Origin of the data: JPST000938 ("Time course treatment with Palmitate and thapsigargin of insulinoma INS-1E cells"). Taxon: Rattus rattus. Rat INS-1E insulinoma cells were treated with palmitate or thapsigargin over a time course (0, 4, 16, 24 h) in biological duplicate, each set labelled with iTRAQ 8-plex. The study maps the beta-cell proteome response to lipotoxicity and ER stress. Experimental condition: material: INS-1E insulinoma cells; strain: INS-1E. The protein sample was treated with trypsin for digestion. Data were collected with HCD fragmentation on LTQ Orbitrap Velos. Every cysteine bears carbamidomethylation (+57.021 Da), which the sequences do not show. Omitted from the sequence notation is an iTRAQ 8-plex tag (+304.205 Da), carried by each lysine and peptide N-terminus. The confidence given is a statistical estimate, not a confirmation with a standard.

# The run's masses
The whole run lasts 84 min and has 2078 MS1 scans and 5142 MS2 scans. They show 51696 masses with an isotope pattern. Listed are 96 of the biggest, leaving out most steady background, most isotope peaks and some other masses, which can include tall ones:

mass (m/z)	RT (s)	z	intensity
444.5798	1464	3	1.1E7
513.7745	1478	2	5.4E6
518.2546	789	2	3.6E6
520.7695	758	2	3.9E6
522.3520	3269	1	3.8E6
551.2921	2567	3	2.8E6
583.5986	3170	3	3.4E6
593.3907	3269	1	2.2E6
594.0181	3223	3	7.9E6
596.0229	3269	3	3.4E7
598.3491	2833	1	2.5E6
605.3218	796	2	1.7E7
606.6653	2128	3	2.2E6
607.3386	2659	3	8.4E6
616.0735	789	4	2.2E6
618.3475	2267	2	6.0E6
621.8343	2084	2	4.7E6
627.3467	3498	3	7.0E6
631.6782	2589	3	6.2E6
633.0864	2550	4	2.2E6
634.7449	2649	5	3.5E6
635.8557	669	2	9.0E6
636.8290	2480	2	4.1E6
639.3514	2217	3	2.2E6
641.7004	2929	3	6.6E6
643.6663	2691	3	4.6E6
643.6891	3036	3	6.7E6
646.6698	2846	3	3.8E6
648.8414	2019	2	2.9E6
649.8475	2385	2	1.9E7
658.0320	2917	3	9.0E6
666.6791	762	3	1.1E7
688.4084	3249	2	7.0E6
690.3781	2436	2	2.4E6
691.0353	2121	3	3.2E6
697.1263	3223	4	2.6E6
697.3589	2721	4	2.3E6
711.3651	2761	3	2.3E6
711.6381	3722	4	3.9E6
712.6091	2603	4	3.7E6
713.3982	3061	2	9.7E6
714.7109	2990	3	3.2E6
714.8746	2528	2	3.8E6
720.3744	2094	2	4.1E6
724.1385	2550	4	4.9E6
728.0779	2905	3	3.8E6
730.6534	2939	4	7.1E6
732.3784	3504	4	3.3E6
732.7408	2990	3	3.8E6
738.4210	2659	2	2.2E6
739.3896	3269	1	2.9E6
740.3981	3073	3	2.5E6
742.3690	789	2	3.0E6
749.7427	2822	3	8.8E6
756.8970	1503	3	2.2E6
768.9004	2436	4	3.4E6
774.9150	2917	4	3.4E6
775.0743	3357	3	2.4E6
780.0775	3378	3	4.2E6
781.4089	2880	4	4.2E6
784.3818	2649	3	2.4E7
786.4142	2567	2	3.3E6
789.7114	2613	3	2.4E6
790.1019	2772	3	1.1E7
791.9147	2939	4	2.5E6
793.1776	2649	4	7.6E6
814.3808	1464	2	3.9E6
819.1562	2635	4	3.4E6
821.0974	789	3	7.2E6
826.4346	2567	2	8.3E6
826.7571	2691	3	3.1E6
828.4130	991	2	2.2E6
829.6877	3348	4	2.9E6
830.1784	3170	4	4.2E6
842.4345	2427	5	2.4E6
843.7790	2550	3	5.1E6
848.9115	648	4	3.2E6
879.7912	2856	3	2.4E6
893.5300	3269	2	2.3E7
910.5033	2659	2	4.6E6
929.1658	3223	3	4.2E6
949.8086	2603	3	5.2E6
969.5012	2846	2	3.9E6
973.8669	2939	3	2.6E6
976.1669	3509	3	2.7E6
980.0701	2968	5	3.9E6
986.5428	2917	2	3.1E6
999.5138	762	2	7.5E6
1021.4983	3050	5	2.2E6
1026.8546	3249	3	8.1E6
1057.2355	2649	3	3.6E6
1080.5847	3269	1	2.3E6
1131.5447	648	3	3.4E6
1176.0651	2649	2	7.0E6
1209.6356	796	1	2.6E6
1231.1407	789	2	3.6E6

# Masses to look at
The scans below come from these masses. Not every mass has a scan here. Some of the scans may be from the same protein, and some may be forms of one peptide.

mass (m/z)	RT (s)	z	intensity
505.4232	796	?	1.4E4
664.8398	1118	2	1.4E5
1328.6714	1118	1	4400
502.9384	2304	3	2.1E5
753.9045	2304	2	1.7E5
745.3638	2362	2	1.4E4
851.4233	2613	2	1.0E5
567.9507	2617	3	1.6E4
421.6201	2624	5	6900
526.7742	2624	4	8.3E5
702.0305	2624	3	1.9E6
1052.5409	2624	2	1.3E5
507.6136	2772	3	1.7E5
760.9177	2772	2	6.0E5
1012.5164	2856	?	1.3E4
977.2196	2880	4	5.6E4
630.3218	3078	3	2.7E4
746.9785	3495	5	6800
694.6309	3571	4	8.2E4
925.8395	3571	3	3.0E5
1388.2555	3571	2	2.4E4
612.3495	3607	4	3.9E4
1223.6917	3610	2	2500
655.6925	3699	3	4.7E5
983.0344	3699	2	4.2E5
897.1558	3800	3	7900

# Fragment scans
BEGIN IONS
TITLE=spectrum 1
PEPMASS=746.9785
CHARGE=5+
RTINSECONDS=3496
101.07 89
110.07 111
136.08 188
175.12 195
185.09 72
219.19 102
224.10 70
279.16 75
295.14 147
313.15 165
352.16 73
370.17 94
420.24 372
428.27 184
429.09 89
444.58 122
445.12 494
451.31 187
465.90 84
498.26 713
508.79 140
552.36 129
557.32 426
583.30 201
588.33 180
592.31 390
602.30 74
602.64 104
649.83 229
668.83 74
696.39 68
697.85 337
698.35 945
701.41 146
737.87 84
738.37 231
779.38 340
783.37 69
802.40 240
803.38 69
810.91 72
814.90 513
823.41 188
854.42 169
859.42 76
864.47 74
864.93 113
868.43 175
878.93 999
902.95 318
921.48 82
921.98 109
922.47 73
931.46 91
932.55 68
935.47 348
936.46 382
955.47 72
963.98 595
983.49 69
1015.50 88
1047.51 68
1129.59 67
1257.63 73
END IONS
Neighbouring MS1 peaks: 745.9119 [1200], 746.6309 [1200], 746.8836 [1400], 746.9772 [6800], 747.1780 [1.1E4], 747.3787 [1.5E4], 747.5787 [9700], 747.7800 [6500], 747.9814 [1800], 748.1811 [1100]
Putative peptide: DYLGDFIEHYAQLGPSQPPDLAQAQDEPRR (fairly high)
Peak annotations: {"imm Q": 101.07, "imm H": 110.07, "imm Y": 136.08, "y_1+": 175.12, "internal PS": 185.09, "y_4++": 279.16, "internal PSQ-H2O": 295.14, "internal PSQ": 313.15, "internal GPSQ": 370.17, "b_1+": 420.24, "y_3+": 428.27, "y_12+++": 465.90, "y_13+++": 498.26, "y_4+": 557.32, "b_2+": 583.30, "y_10++": 592.31, "y_16+++": 602.30, "y_16+++ M+1": 602.64, "y_11++": 649.83, "b_3+": 696.39, "b_9++": 697.85, "y_12++": 698.35, "y_13-H2O++": 737.87, "b_10++": 779.38, "y_6-NH3+": 783.37, "y_14-NH3++": 802.40, "y_14++": 810.91, "b_11++": 814.90, "y_15++": 854.42, "b_5+": 868.43, "b_12++": 878.93, "y_16++": 902.95, "y_17++": 931.46, "b_13++": 935.47, "b_14-NH3++": 955.47, "b_14++": 963.98, "b_6+": 1015.50, "b_16-NH3++": 1047.51, "b_8+": 1257.63}

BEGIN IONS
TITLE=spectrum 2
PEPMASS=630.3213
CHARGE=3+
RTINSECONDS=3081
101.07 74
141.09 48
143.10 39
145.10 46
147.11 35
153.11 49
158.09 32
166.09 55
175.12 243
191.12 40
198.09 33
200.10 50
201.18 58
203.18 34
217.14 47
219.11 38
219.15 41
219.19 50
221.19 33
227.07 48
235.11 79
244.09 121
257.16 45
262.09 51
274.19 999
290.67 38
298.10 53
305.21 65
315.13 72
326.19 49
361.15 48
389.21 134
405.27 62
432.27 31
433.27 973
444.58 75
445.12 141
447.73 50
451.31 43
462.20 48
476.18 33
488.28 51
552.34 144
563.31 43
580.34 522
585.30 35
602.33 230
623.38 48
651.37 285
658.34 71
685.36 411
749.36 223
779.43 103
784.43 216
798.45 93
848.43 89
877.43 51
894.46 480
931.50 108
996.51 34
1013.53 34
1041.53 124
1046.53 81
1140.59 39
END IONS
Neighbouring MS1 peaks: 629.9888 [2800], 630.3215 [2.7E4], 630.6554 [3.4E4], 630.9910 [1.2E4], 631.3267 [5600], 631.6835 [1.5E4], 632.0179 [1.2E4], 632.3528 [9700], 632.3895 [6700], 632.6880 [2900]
Putative peptide: QFAQDFVM(+15.99)NVDVR (high)
Peak annotations: {"imm Q": 101.07, "y_1-NH3+": 158.09, "y_1+": 175.12, "internal FA-CO": 191.12, "internal AQ": 200.10, "internal FA": 219.11, "internal QD": 244.09, "y_2-NH3+": 257.16, "internal M(+15.99)N": 262.09, "y_2+": 274.19, "tag ion": 305.21, "internal AQD": 315.13, "internal VM(+15.99)N": 361.15, "y_3+": 389.21, "a_1+": 405.27, "b_1+": 433.27, "internal FAQD": 462.20, "internal M(+15.99)NVD": 476.18, "y_4+": 488.28, "a_2+": 552.34, "b_2-NH3+": 563.31, "b_2+": 580.34, "y_5-NH3+": 585.30, "y_5+": 602.33, "a_3+": 623.38, "b_3+": 651.37, "y_6-CH4SO+": 685.36, "y_6+": 749.36, "b_4+": 779.43, "y_7-CH4SO+": 784.43, "y_7+": 848.43, "b_5-NH3+": 877.43, "b_5+": 894.46, "y_8-CH4SO+": 931.50, "a_6+": 1013.53, "b_6+": 1041.53, "y_9-CH4SO+": 1046.53, "b_7+": 1140.59}

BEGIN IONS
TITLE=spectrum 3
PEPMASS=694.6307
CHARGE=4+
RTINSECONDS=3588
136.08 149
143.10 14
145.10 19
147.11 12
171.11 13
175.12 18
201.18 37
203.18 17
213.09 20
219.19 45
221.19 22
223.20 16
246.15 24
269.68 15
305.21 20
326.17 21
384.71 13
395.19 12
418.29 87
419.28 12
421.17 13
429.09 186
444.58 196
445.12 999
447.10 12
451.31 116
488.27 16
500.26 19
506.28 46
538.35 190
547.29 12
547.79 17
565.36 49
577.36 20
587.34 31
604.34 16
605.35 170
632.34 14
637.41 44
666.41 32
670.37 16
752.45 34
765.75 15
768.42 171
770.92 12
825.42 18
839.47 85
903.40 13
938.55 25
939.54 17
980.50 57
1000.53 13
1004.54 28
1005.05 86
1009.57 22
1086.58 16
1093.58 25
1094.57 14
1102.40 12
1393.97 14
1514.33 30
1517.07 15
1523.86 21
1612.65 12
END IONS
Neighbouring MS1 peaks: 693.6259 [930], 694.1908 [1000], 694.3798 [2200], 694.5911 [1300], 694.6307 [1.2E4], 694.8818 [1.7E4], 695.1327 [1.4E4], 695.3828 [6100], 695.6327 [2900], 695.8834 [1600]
Putative peptide: GGSVYPDICTISLVAVSDVSK (high)
Peak annotations: {"imm Y": 136.08, "y_2++": 269.68, "tag ion": 305.21, "internal PDI": 326.17, "y_1+": 451.31, "b_3-H2O+": 488.27, "b_3+": 506.28, "y_2+": 538.35, "a_4+": 577.36, "b_4-H2O+": 587.34, "b_4+": 605.35, "y_3+": 637.41, "y_4+": 752.45, "b_5+": 768.42, "y_5+": 839.47, "y_6+": 938.55, "y_6+ M+1": 939.54, "b_7+": 980.50, "y_16++": 1004.54, "y_7+": 1009.57, "b_8+": 1093.58}

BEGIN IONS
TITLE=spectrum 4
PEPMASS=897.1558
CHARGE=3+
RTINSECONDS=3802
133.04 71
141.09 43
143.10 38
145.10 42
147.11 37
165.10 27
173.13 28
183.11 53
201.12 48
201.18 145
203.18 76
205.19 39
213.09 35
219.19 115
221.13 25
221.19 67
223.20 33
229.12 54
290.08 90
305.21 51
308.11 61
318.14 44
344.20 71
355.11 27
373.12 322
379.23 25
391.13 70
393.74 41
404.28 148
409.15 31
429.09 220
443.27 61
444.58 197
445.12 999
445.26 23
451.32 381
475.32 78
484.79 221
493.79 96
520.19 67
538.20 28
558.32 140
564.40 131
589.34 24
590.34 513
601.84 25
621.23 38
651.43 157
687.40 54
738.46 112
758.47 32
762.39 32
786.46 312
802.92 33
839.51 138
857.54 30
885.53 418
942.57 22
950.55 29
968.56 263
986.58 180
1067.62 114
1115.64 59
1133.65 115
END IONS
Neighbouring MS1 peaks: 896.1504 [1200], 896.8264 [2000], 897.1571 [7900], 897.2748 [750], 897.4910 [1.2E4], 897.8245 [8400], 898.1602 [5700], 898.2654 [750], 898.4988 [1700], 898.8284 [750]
Putative peptide: VADPVVTFCETVVETSSLK (high)
Peak annotations: {"imm C(cam)": 133.04, "internal VT-CO": 173.13, "internal VT-H2O": 183.11, "internal VT": 201.12, "internal DP": 213.09, "internal VE": 229.12, "internal CE": 290.08, "tag ion": 305.21, "internal FC": 308.11, "internal CET-H2O": 373.12, "internal CET": 391.13, "b_1+": 404.28, "internal TFC": 409.15, "y_1+": 451.32, "b_2+": 475.32, "internal TFCE": 538.20, "y_2+": 564.40, "b_3+": 590.34, "y_3+": 651.43, "b_4+": 687.40, "y_4+": 738.46, "a_5+": 758.47, "b_5+": 786.46, "y_5+": 839.51, "a_6+": 857.54, "b_6+": 885.53, "y_6-H2O+": 950.55, "y_6+": 968.56, "b_7+": 986.58, "y_7+": 1067.62, "b_8-H2O+": 1115.64, "b_8+": 1133.65}

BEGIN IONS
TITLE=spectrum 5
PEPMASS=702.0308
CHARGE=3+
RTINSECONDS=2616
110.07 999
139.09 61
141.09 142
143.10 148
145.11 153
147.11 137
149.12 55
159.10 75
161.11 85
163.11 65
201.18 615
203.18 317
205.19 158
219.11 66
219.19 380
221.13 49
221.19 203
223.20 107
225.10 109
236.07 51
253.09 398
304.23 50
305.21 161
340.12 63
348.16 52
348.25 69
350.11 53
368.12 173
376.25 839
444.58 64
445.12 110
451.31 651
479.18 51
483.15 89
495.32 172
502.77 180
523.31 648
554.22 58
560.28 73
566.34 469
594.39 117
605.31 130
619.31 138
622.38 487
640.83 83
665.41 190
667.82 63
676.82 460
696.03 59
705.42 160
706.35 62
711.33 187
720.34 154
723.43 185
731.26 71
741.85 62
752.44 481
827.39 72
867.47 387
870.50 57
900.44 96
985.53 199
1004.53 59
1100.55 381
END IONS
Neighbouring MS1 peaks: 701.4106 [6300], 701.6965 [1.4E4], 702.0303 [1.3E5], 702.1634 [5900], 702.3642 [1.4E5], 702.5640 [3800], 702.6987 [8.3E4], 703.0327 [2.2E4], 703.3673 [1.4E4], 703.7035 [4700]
Putative peptide: AFVTFDDHDSVDK (high)
Peak annotations: {"imm H": 110.07, "internal DH-CO": 225.10, "internal DH": 253.09, "tag ion": 305.21, "internal HDS": 340.12, "a_1+": 348.25, "internal DDH": 368.12, "b_1+": 376.25, "y_1+": 451.31, "internal TFDD": 479.18, "internal DDHD": 483.15, "a_2+": 495.32, "y_6++": 502.77, "b_2+": 523.31, "y_7++": 560.28, "y_2+": 566.34, "a_3+": 594.39, "b_8++": 619.31, "b_3+": 622.38, "y_3+": 665.41, "b_9-H2O++": 667.82, "b_9++": 676.82, "parent-H2O+++": 696.03, "b_4-H2O+": 705.42, "b_10-H2O++": 711.33, "b_10++": 720.34, "b_4+": 723.43, "y_10++": 741.85, "y_4+": 752.44, "b_12++": 827.39, "y_5+": 867.47, "b_5+": 870.50, "b_6+": 985.53, "y_6+": 1004.53, "b_7+": 1100.55}

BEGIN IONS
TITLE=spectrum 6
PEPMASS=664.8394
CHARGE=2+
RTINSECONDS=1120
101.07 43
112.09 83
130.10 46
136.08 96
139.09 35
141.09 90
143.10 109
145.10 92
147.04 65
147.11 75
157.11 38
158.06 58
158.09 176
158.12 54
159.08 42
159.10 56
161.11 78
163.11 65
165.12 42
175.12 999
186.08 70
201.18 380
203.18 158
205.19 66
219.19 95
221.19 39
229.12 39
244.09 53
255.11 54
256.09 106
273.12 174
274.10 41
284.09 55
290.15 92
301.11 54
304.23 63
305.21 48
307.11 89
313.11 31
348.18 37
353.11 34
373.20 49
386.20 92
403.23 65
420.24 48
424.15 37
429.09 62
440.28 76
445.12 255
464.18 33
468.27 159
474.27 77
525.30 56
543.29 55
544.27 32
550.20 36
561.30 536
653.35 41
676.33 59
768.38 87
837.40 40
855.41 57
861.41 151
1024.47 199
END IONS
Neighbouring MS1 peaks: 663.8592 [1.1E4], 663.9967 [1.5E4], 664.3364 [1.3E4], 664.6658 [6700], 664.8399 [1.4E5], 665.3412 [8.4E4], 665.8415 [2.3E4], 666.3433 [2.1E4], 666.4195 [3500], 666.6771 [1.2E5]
Putative peptide: YGQDSALDR (high)
Peak annotations: {"imm Q": 101.07, "imm R-NH3": 112.09, "imm Y": 136.08, "y_1-H2O+": 157.11, "y_1-NH3+": 158.09, "internal SA": 159.08, "y_1+": 175.12, "internal LD": 229.12, "internal QD": 244.09, "internal DSA-H2O": 256.09, "y_2-NH3+": 273.12, "internal DSA": 274.10, "y_2+": 290.15, "internal GQD": 301.11, "tag ion": 305.21, "y_3-NH3+": 386.20, "y_3+": 403.23, "a_1+": 440.28, "b_1+": 468.27, "y_4+": 474.27, "b_2+": 525.30, "y_5-H2O+": 543.29, "y_5-NH3+": 544.27, "y_5+": 561.30, "b_3+": 653.35, "y_6+": 676.33, "b_4+": 768.38, "b_5-H2O+": 837.40, "b_5+": 855.41, "y_8+": 861.41}

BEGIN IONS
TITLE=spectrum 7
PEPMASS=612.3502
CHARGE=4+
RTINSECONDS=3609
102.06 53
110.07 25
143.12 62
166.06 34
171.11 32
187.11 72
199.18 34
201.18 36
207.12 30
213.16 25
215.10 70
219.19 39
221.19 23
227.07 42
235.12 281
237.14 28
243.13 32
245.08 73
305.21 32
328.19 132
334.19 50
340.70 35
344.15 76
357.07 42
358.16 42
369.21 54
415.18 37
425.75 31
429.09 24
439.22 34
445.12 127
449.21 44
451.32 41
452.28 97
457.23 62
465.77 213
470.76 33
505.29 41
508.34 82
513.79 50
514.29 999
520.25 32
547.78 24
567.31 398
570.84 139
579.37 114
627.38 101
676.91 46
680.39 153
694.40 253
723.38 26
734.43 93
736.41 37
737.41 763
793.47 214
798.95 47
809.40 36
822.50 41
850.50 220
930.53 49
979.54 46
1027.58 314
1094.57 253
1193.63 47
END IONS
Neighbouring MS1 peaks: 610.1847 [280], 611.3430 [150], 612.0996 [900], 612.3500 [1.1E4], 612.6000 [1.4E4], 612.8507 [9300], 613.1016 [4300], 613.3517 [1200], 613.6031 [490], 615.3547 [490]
Putative peptide: FDLGLEDVLIPHVDAGK (high)
Peak annotations: {"imm E": 102.06, "imm H": 110.07, "internal LG-CO": 143.12, "internal LG": 171.11, "internal DV-CO": 187.11, "internal PH-CO": 207.12, "internal VL": 213.16, "internal DV": 215.10, "internal ED-H2O": 227.07, "internal PH": 235.12, "internal HV": 237.14, "internal LE": 243.13, "internal ED": 245.08, "tag ion": 305.21, "internal DVL": 328.19, "internal PHV": 334.19, "internal EDV": 344.15, "internal LED": 358.16, "internal GLED": 415.18, "internal PHVD": 449.21, "y_1+": 451.32, "b_1+": 452.28, "internal LEDV": 457.23, "y_6++": 465.77, "y_7-H2O++": 505.29, "y_2+": 508.34, "y_7++": 514.29, "internal PHVDA": 520.25, "b_2+": 567.31, "y_8++": 570.84, "y_3+": 579.37, "y_9++": 627.38, "y_10++": 676.91, "b_3+": 680.39, "y_4+": 694.40, "y_11++": 734.43, "b_4+": 737.41, "y_5+": 793.47, "y_12++": 798.95, "a_5+": 822.50, "b_5+": 850.50, "y_6+": 930.53, "b_6+": 979.54, "y_7+": 1027.58, "b_7+": 1094.57, "b_8+": 1193.63}

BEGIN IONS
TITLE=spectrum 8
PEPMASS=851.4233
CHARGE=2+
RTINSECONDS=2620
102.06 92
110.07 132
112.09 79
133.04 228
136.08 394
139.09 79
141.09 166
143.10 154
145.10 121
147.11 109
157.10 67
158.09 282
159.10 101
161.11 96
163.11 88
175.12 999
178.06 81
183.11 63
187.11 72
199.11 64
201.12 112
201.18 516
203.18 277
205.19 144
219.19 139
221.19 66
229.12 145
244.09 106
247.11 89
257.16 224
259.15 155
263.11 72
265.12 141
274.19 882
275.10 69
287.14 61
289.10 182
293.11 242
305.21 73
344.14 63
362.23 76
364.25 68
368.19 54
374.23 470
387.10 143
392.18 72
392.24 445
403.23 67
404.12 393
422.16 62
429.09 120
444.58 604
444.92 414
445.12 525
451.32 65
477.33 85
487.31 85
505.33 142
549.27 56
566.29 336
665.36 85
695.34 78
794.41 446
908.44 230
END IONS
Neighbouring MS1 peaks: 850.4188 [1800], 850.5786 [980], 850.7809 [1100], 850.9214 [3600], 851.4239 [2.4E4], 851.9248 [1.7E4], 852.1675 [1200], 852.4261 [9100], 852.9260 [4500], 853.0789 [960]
Putative peptide: SLCQDVEYEVR (high)
Peak annotations: {"imm E": 102.06, "imm R-NH3": 112.09, "imm C(cam)": 133.04, "imm Y": 136.08, "y_1-NH3+": 158.09, "y_1+": 175.12, "y_2-NH3+": 257.16, "y_2+": 274.19, "tag ion": 305.21, "internal DVE": 344.14, "a_1+": 364.25, "internal VEY": 392.18, "b_1+": 392.24, "y_3+": 403.23, "internal CQD": 404.12, "internal EYE": 422.16, "a_2+": 477.33, "b_2-H2O+": 487.31, "b_2+": 505.33, "y_4-NH3+": 549.27, "y_4+": 566.29, "b_3+": 665.36, "y_5+": 695.34, "y_6+": 794.41, "b_5+": 908.44}

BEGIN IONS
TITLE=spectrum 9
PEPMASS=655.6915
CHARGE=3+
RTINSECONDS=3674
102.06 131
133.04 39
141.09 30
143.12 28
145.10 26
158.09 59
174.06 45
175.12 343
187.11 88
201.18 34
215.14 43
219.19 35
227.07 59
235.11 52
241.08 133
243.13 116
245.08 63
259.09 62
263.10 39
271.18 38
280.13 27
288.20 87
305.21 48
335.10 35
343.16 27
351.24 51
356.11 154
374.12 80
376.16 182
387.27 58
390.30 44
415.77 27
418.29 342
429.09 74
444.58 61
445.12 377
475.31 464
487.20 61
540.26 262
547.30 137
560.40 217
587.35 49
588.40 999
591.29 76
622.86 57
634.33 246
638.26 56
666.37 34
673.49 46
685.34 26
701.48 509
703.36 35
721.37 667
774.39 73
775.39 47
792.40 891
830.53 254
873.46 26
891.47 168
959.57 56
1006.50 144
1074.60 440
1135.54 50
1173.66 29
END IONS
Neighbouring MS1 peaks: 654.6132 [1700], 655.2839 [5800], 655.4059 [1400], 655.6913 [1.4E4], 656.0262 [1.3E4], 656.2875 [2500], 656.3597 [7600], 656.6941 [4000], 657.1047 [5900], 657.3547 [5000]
Putative peptide: LGLIEEDVASSCVLR (high)
Peak annotations: {"imm E": 102.06, "imm C(cam)": 133.04, "y_1-NH3+": 158.09, "y_1+": 175.12, "internal IE-CO": 215.14, "internal ED-H2O": 227.07, "internal EE-H2O": 241.08, "internal IE": 243.13, "internal ED": 245.08, "internal EE": 259.09, "y_2-NH3+": 271.18, "y_2+": 288.20, "tag ion": 305.21, "internal SSC": 335.10, "internal EED-H2O": 356.11, "internal EED": 374.12, "y_3+": 387.27, "a_1+": 390.30, "b_1+": 418.29, "b_2+": 475.31, "internal IEED": 487.20, "y_4+": 547.30, "a_3+": 560.40, "b_3+": 588.40, "y_5+": 634.33, "a_4+": 673.49, "b_4+": 701.48, "y_6-H2O+": 703.36, "y_6+": 721.37, "y_14++": 774.39, "y_7+": 792.40, "b_5+": 830.53, "y_8-H2O+": 873.46, "y_8+": 891.47, "b_6+": 959.57, "y_9+": 1006.50, "b_7+": 1074.60, "y_10+": 1135.54, "b_8+": 1173.66}

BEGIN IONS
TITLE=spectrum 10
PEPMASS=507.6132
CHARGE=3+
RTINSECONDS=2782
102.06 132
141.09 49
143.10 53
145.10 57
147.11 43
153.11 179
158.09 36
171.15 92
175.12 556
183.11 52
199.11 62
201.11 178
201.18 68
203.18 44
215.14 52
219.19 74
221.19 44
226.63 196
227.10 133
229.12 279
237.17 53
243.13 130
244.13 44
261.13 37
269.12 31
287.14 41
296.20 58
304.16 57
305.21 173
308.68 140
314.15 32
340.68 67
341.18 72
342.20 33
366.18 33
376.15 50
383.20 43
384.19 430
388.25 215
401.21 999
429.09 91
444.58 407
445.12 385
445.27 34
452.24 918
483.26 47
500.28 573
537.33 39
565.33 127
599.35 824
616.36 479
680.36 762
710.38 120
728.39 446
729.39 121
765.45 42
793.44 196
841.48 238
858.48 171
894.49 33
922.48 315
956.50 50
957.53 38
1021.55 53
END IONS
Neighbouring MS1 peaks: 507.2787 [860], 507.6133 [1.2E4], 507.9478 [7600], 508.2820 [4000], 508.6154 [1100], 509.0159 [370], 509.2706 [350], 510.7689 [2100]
Putative peptide: M(+15.99)LDLEVVPER (high)
Peak annotations: {"imm E": 102.06, "y_1-NH3+": 158.09, "y_1+": 175.12, "internal PE-CO": 199.11, "y_3++": 201.11, "internal LE-CO": 215.14, "internal PE": 227.10, "internal LD": 229.12, "internal LE": 243.13, "y_2-NH3+": 287.14, "internal VVP": 296.20, "y_2+": 304.16, "tag ion": 305.21, "internal LDL": 342.20, "y_3-H2O+": 383.20, "y_3-NH3+": 384.19, "y_3+": 401.21, "b_1+": 452.24, "y_4-NH3+": 483.26, "y_4+": 500.28, "a_2+": 537.33, "b_2+": 565.33, "y_5+": 599.35, "b_3-CH4SO+": 616.36, "b_3+": 680.36, "y_6-H2O+": 710.38, "y_6+": 728.39, "y_6+ M+1": 729.39, "a_4+": 765.45, "b_4+": 793.44, "y_7+": 841.48, "b_5-CH4SO+": 858.48, "a_5+": 894.49, "b_5+": 922.48, "y_8+": 956.50, "b_6+": 1021.55}

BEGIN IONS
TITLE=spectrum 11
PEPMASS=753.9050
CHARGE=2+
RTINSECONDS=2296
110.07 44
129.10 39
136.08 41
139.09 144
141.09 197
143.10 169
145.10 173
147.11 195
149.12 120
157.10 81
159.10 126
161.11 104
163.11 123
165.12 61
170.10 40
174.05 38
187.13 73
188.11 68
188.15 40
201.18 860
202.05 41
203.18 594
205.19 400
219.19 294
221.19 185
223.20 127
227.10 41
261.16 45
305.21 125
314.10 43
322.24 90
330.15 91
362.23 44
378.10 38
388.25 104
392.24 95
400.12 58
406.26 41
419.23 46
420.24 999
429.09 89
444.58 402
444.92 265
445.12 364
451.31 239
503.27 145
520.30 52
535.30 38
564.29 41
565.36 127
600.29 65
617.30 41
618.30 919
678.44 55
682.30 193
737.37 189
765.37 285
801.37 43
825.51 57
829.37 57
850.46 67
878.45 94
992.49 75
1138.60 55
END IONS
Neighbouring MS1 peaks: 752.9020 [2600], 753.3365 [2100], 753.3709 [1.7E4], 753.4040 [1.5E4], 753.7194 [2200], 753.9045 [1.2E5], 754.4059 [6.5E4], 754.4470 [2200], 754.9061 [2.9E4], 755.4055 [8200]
Putative peptide: DM(+15.99)DFLNK (high)
Peak annotations: {"tag ion": 305.21, "a_1+": 392.24, "b_1+": 420.24, "y_1+": 451.31, "b_2-CH4SO+": 503.27, "y_2+": 565.36, "b_3-CH4SO+": 618.30, "y_3+": 678.44, "b_3+": 682.30, "b_4-CH4SO+": 765.37, "a_4+": 801.37, "y_4+": 825.51, "b_4+": 829.37, "b_5-CH4SO+": 878.45, "b_6-CH4SO+": 992.49}

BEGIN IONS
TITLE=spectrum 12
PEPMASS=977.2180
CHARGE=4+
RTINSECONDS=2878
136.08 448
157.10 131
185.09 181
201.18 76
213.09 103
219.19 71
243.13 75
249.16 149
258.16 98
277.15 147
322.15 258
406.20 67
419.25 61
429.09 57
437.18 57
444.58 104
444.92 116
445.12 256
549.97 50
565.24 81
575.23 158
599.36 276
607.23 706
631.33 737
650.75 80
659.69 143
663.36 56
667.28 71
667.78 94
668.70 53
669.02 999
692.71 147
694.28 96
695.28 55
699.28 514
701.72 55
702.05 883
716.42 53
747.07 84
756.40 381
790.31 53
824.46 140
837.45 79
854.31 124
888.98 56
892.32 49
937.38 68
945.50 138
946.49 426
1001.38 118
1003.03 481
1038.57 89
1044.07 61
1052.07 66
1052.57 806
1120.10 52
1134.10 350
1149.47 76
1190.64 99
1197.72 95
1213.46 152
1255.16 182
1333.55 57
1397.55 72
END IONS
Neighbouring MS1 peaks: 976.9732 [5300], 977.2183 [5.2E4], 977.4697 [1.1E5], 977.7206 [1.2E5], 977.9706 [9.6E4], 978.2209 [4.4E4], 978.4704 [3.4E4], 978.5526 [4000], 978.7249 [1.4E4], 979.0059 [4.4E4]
Putative peptide: NAQFKPHTDEDLVYLEPSPDFCEQDM(+15.99)R (high)
Peak annotations: {"imm Y": 136.08, "internal PS-CO": 157.10, "internal PS": 185.09, "internal PD": 213.09, "internal LE": 243.13, "internal YL-CO": 249.16, "y_2-CH4SO+": 258.16, "internal YL": 277.15, "y_2+": 322.15, "internal YLE": 406.20, "b_1+": 419.25, "y_3+": 437.18, "b_9+++": 549.97, "y_4+": 565.24, "y_9-CH4SO++": 575.23, "b_5++": 599.36, "y_9++": 607.23, "b_11+++": 631.33, "y_10++": 650.75, "y_11-CH4SO++": 667.28, "y_11-CH4SO++ M+1": 667.78, "b_12+++": 669.02, "y_5+": 694.28, "y_5+ M+1": 695.28, "y_11++": 699.28, "b_13+++": 702.05, "b_7++": 716.42, "b_14+++": 756.40, "y_6-CH4SO+": 790.31, "b_9++": 824.46, "y_6+": 854.31, "b_10++": 888.98, "y_7-CH4SO+": 937.38, "b_11++": 946.49, "y_7+": 1001.38, "b_12++": 1003.03, "b_13++": 1052.57, "b_14++": 1134.10, "y_9-CH4SO+": 1149.47, "b_15++": 1190.64, "b_5+": 1197.72, "y_9+": 1213.46, "b_16++": 1255.16, "y_11-CH4SO+": 1333.55, "y_11+": 1397.55}

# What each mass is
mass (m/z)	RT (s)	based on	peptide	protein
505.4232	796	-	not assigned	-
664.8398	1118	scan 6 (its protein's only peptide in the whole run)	YGQDSALDR	Eral1 (rests on one peptide)
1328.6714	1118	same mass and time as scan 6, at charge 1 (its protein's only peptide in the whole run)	YGQDSALDR	Eral1 (rests on one peptide)
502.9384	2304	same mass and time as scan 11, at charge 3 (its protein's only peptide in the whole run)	DM(+15.99)DFLNK	Pip4k2c (rests on one peptide)
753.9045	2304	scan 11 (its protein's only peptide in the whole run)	DM(+15.99)DFLNK	Pip4k2c (rests on one peptide)
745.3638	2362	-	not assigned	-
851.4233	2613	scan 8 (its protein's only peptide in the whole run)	SLCQDVEYEVR	Ppp4r4 (rests on one peptide)
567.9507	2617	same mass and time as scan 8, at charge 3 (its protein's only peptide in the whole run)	SLCQDVEYEVR	Ppp4r4 (rests on one peptide)
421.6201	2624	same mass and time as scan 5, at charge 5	AFVTFDDHDSVDK	Hnrnpa1
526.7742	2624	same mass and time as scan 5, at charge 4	AFVTFDDHDSVDK	Hnrnpa1
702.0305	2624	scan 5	AFVTFDDHDSVDK	Hnrnpa1
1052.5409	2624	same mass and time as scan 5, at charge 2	AFVTFDDHDSVDK	Hnrnpa1
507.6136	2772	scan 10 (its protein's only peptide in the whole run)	M(+15.99)LDLEVVPER	Phaf1 (rests on one peptide)
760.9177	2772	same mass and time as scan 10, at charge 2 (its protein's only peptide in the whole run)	M(+15.99)LDLEVVPER	Phaf1 (rests on one peptide)
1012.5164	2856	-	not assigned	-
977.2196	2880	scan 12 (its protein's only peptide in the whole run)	NAQFKPHTDEDLVYLEPSPDFCEQDM(+15.99)R	Wnt4 (rests on one peptide)
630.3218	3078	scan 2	QFAQDFVM(+15.99)NVDVR	Prmt3
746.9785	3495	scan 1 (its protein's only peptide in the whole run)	DYLGDFIEHYAQLGPSQPPDLAQAQDEPRR	RCG49429 (A6J305) (rests on one peptide)
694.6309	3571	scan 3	GGSVYPDICTISLVAVSDVSK	Prmt3
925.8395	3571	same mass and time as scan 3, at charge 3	GGSVYPDICTISLVAVSDVSK	Prmt3
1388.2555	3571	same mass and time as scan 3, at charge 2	GGSVYPDICTISLVAVSDVSK	Prmt3
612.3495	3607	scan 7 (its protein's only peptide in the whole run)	FDLGLEDVLIPHVDAGK	Man1a2 (rests on one peptide)
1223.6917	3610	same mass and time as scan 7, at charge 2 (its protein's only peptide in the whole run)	FDLGLEDVLIPHVDAGK	Man1a2 (rests on one peptide)
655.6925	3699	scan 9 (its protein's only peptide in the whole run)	LGLIEEDVASSCVLR	Srrm2 (rests on one peptide)
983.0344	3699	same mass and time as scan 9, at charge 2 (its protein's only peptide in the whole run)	LGLIEEDVASSCVLR	Srrm2 (rests on one peptide)
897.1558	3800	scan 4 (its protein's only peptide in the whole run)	VADPVVTFCETVVETSSLK	Eftud2 (rests on one peptide)

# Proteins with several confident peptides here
- Scans 2 and 3: 2 peptides of Protein arginine N-methyltransferase 3 (Prmt3, O70467, Rattus norvegicus). These scans cover residues 186-198 and 352-372 of its 528 residues.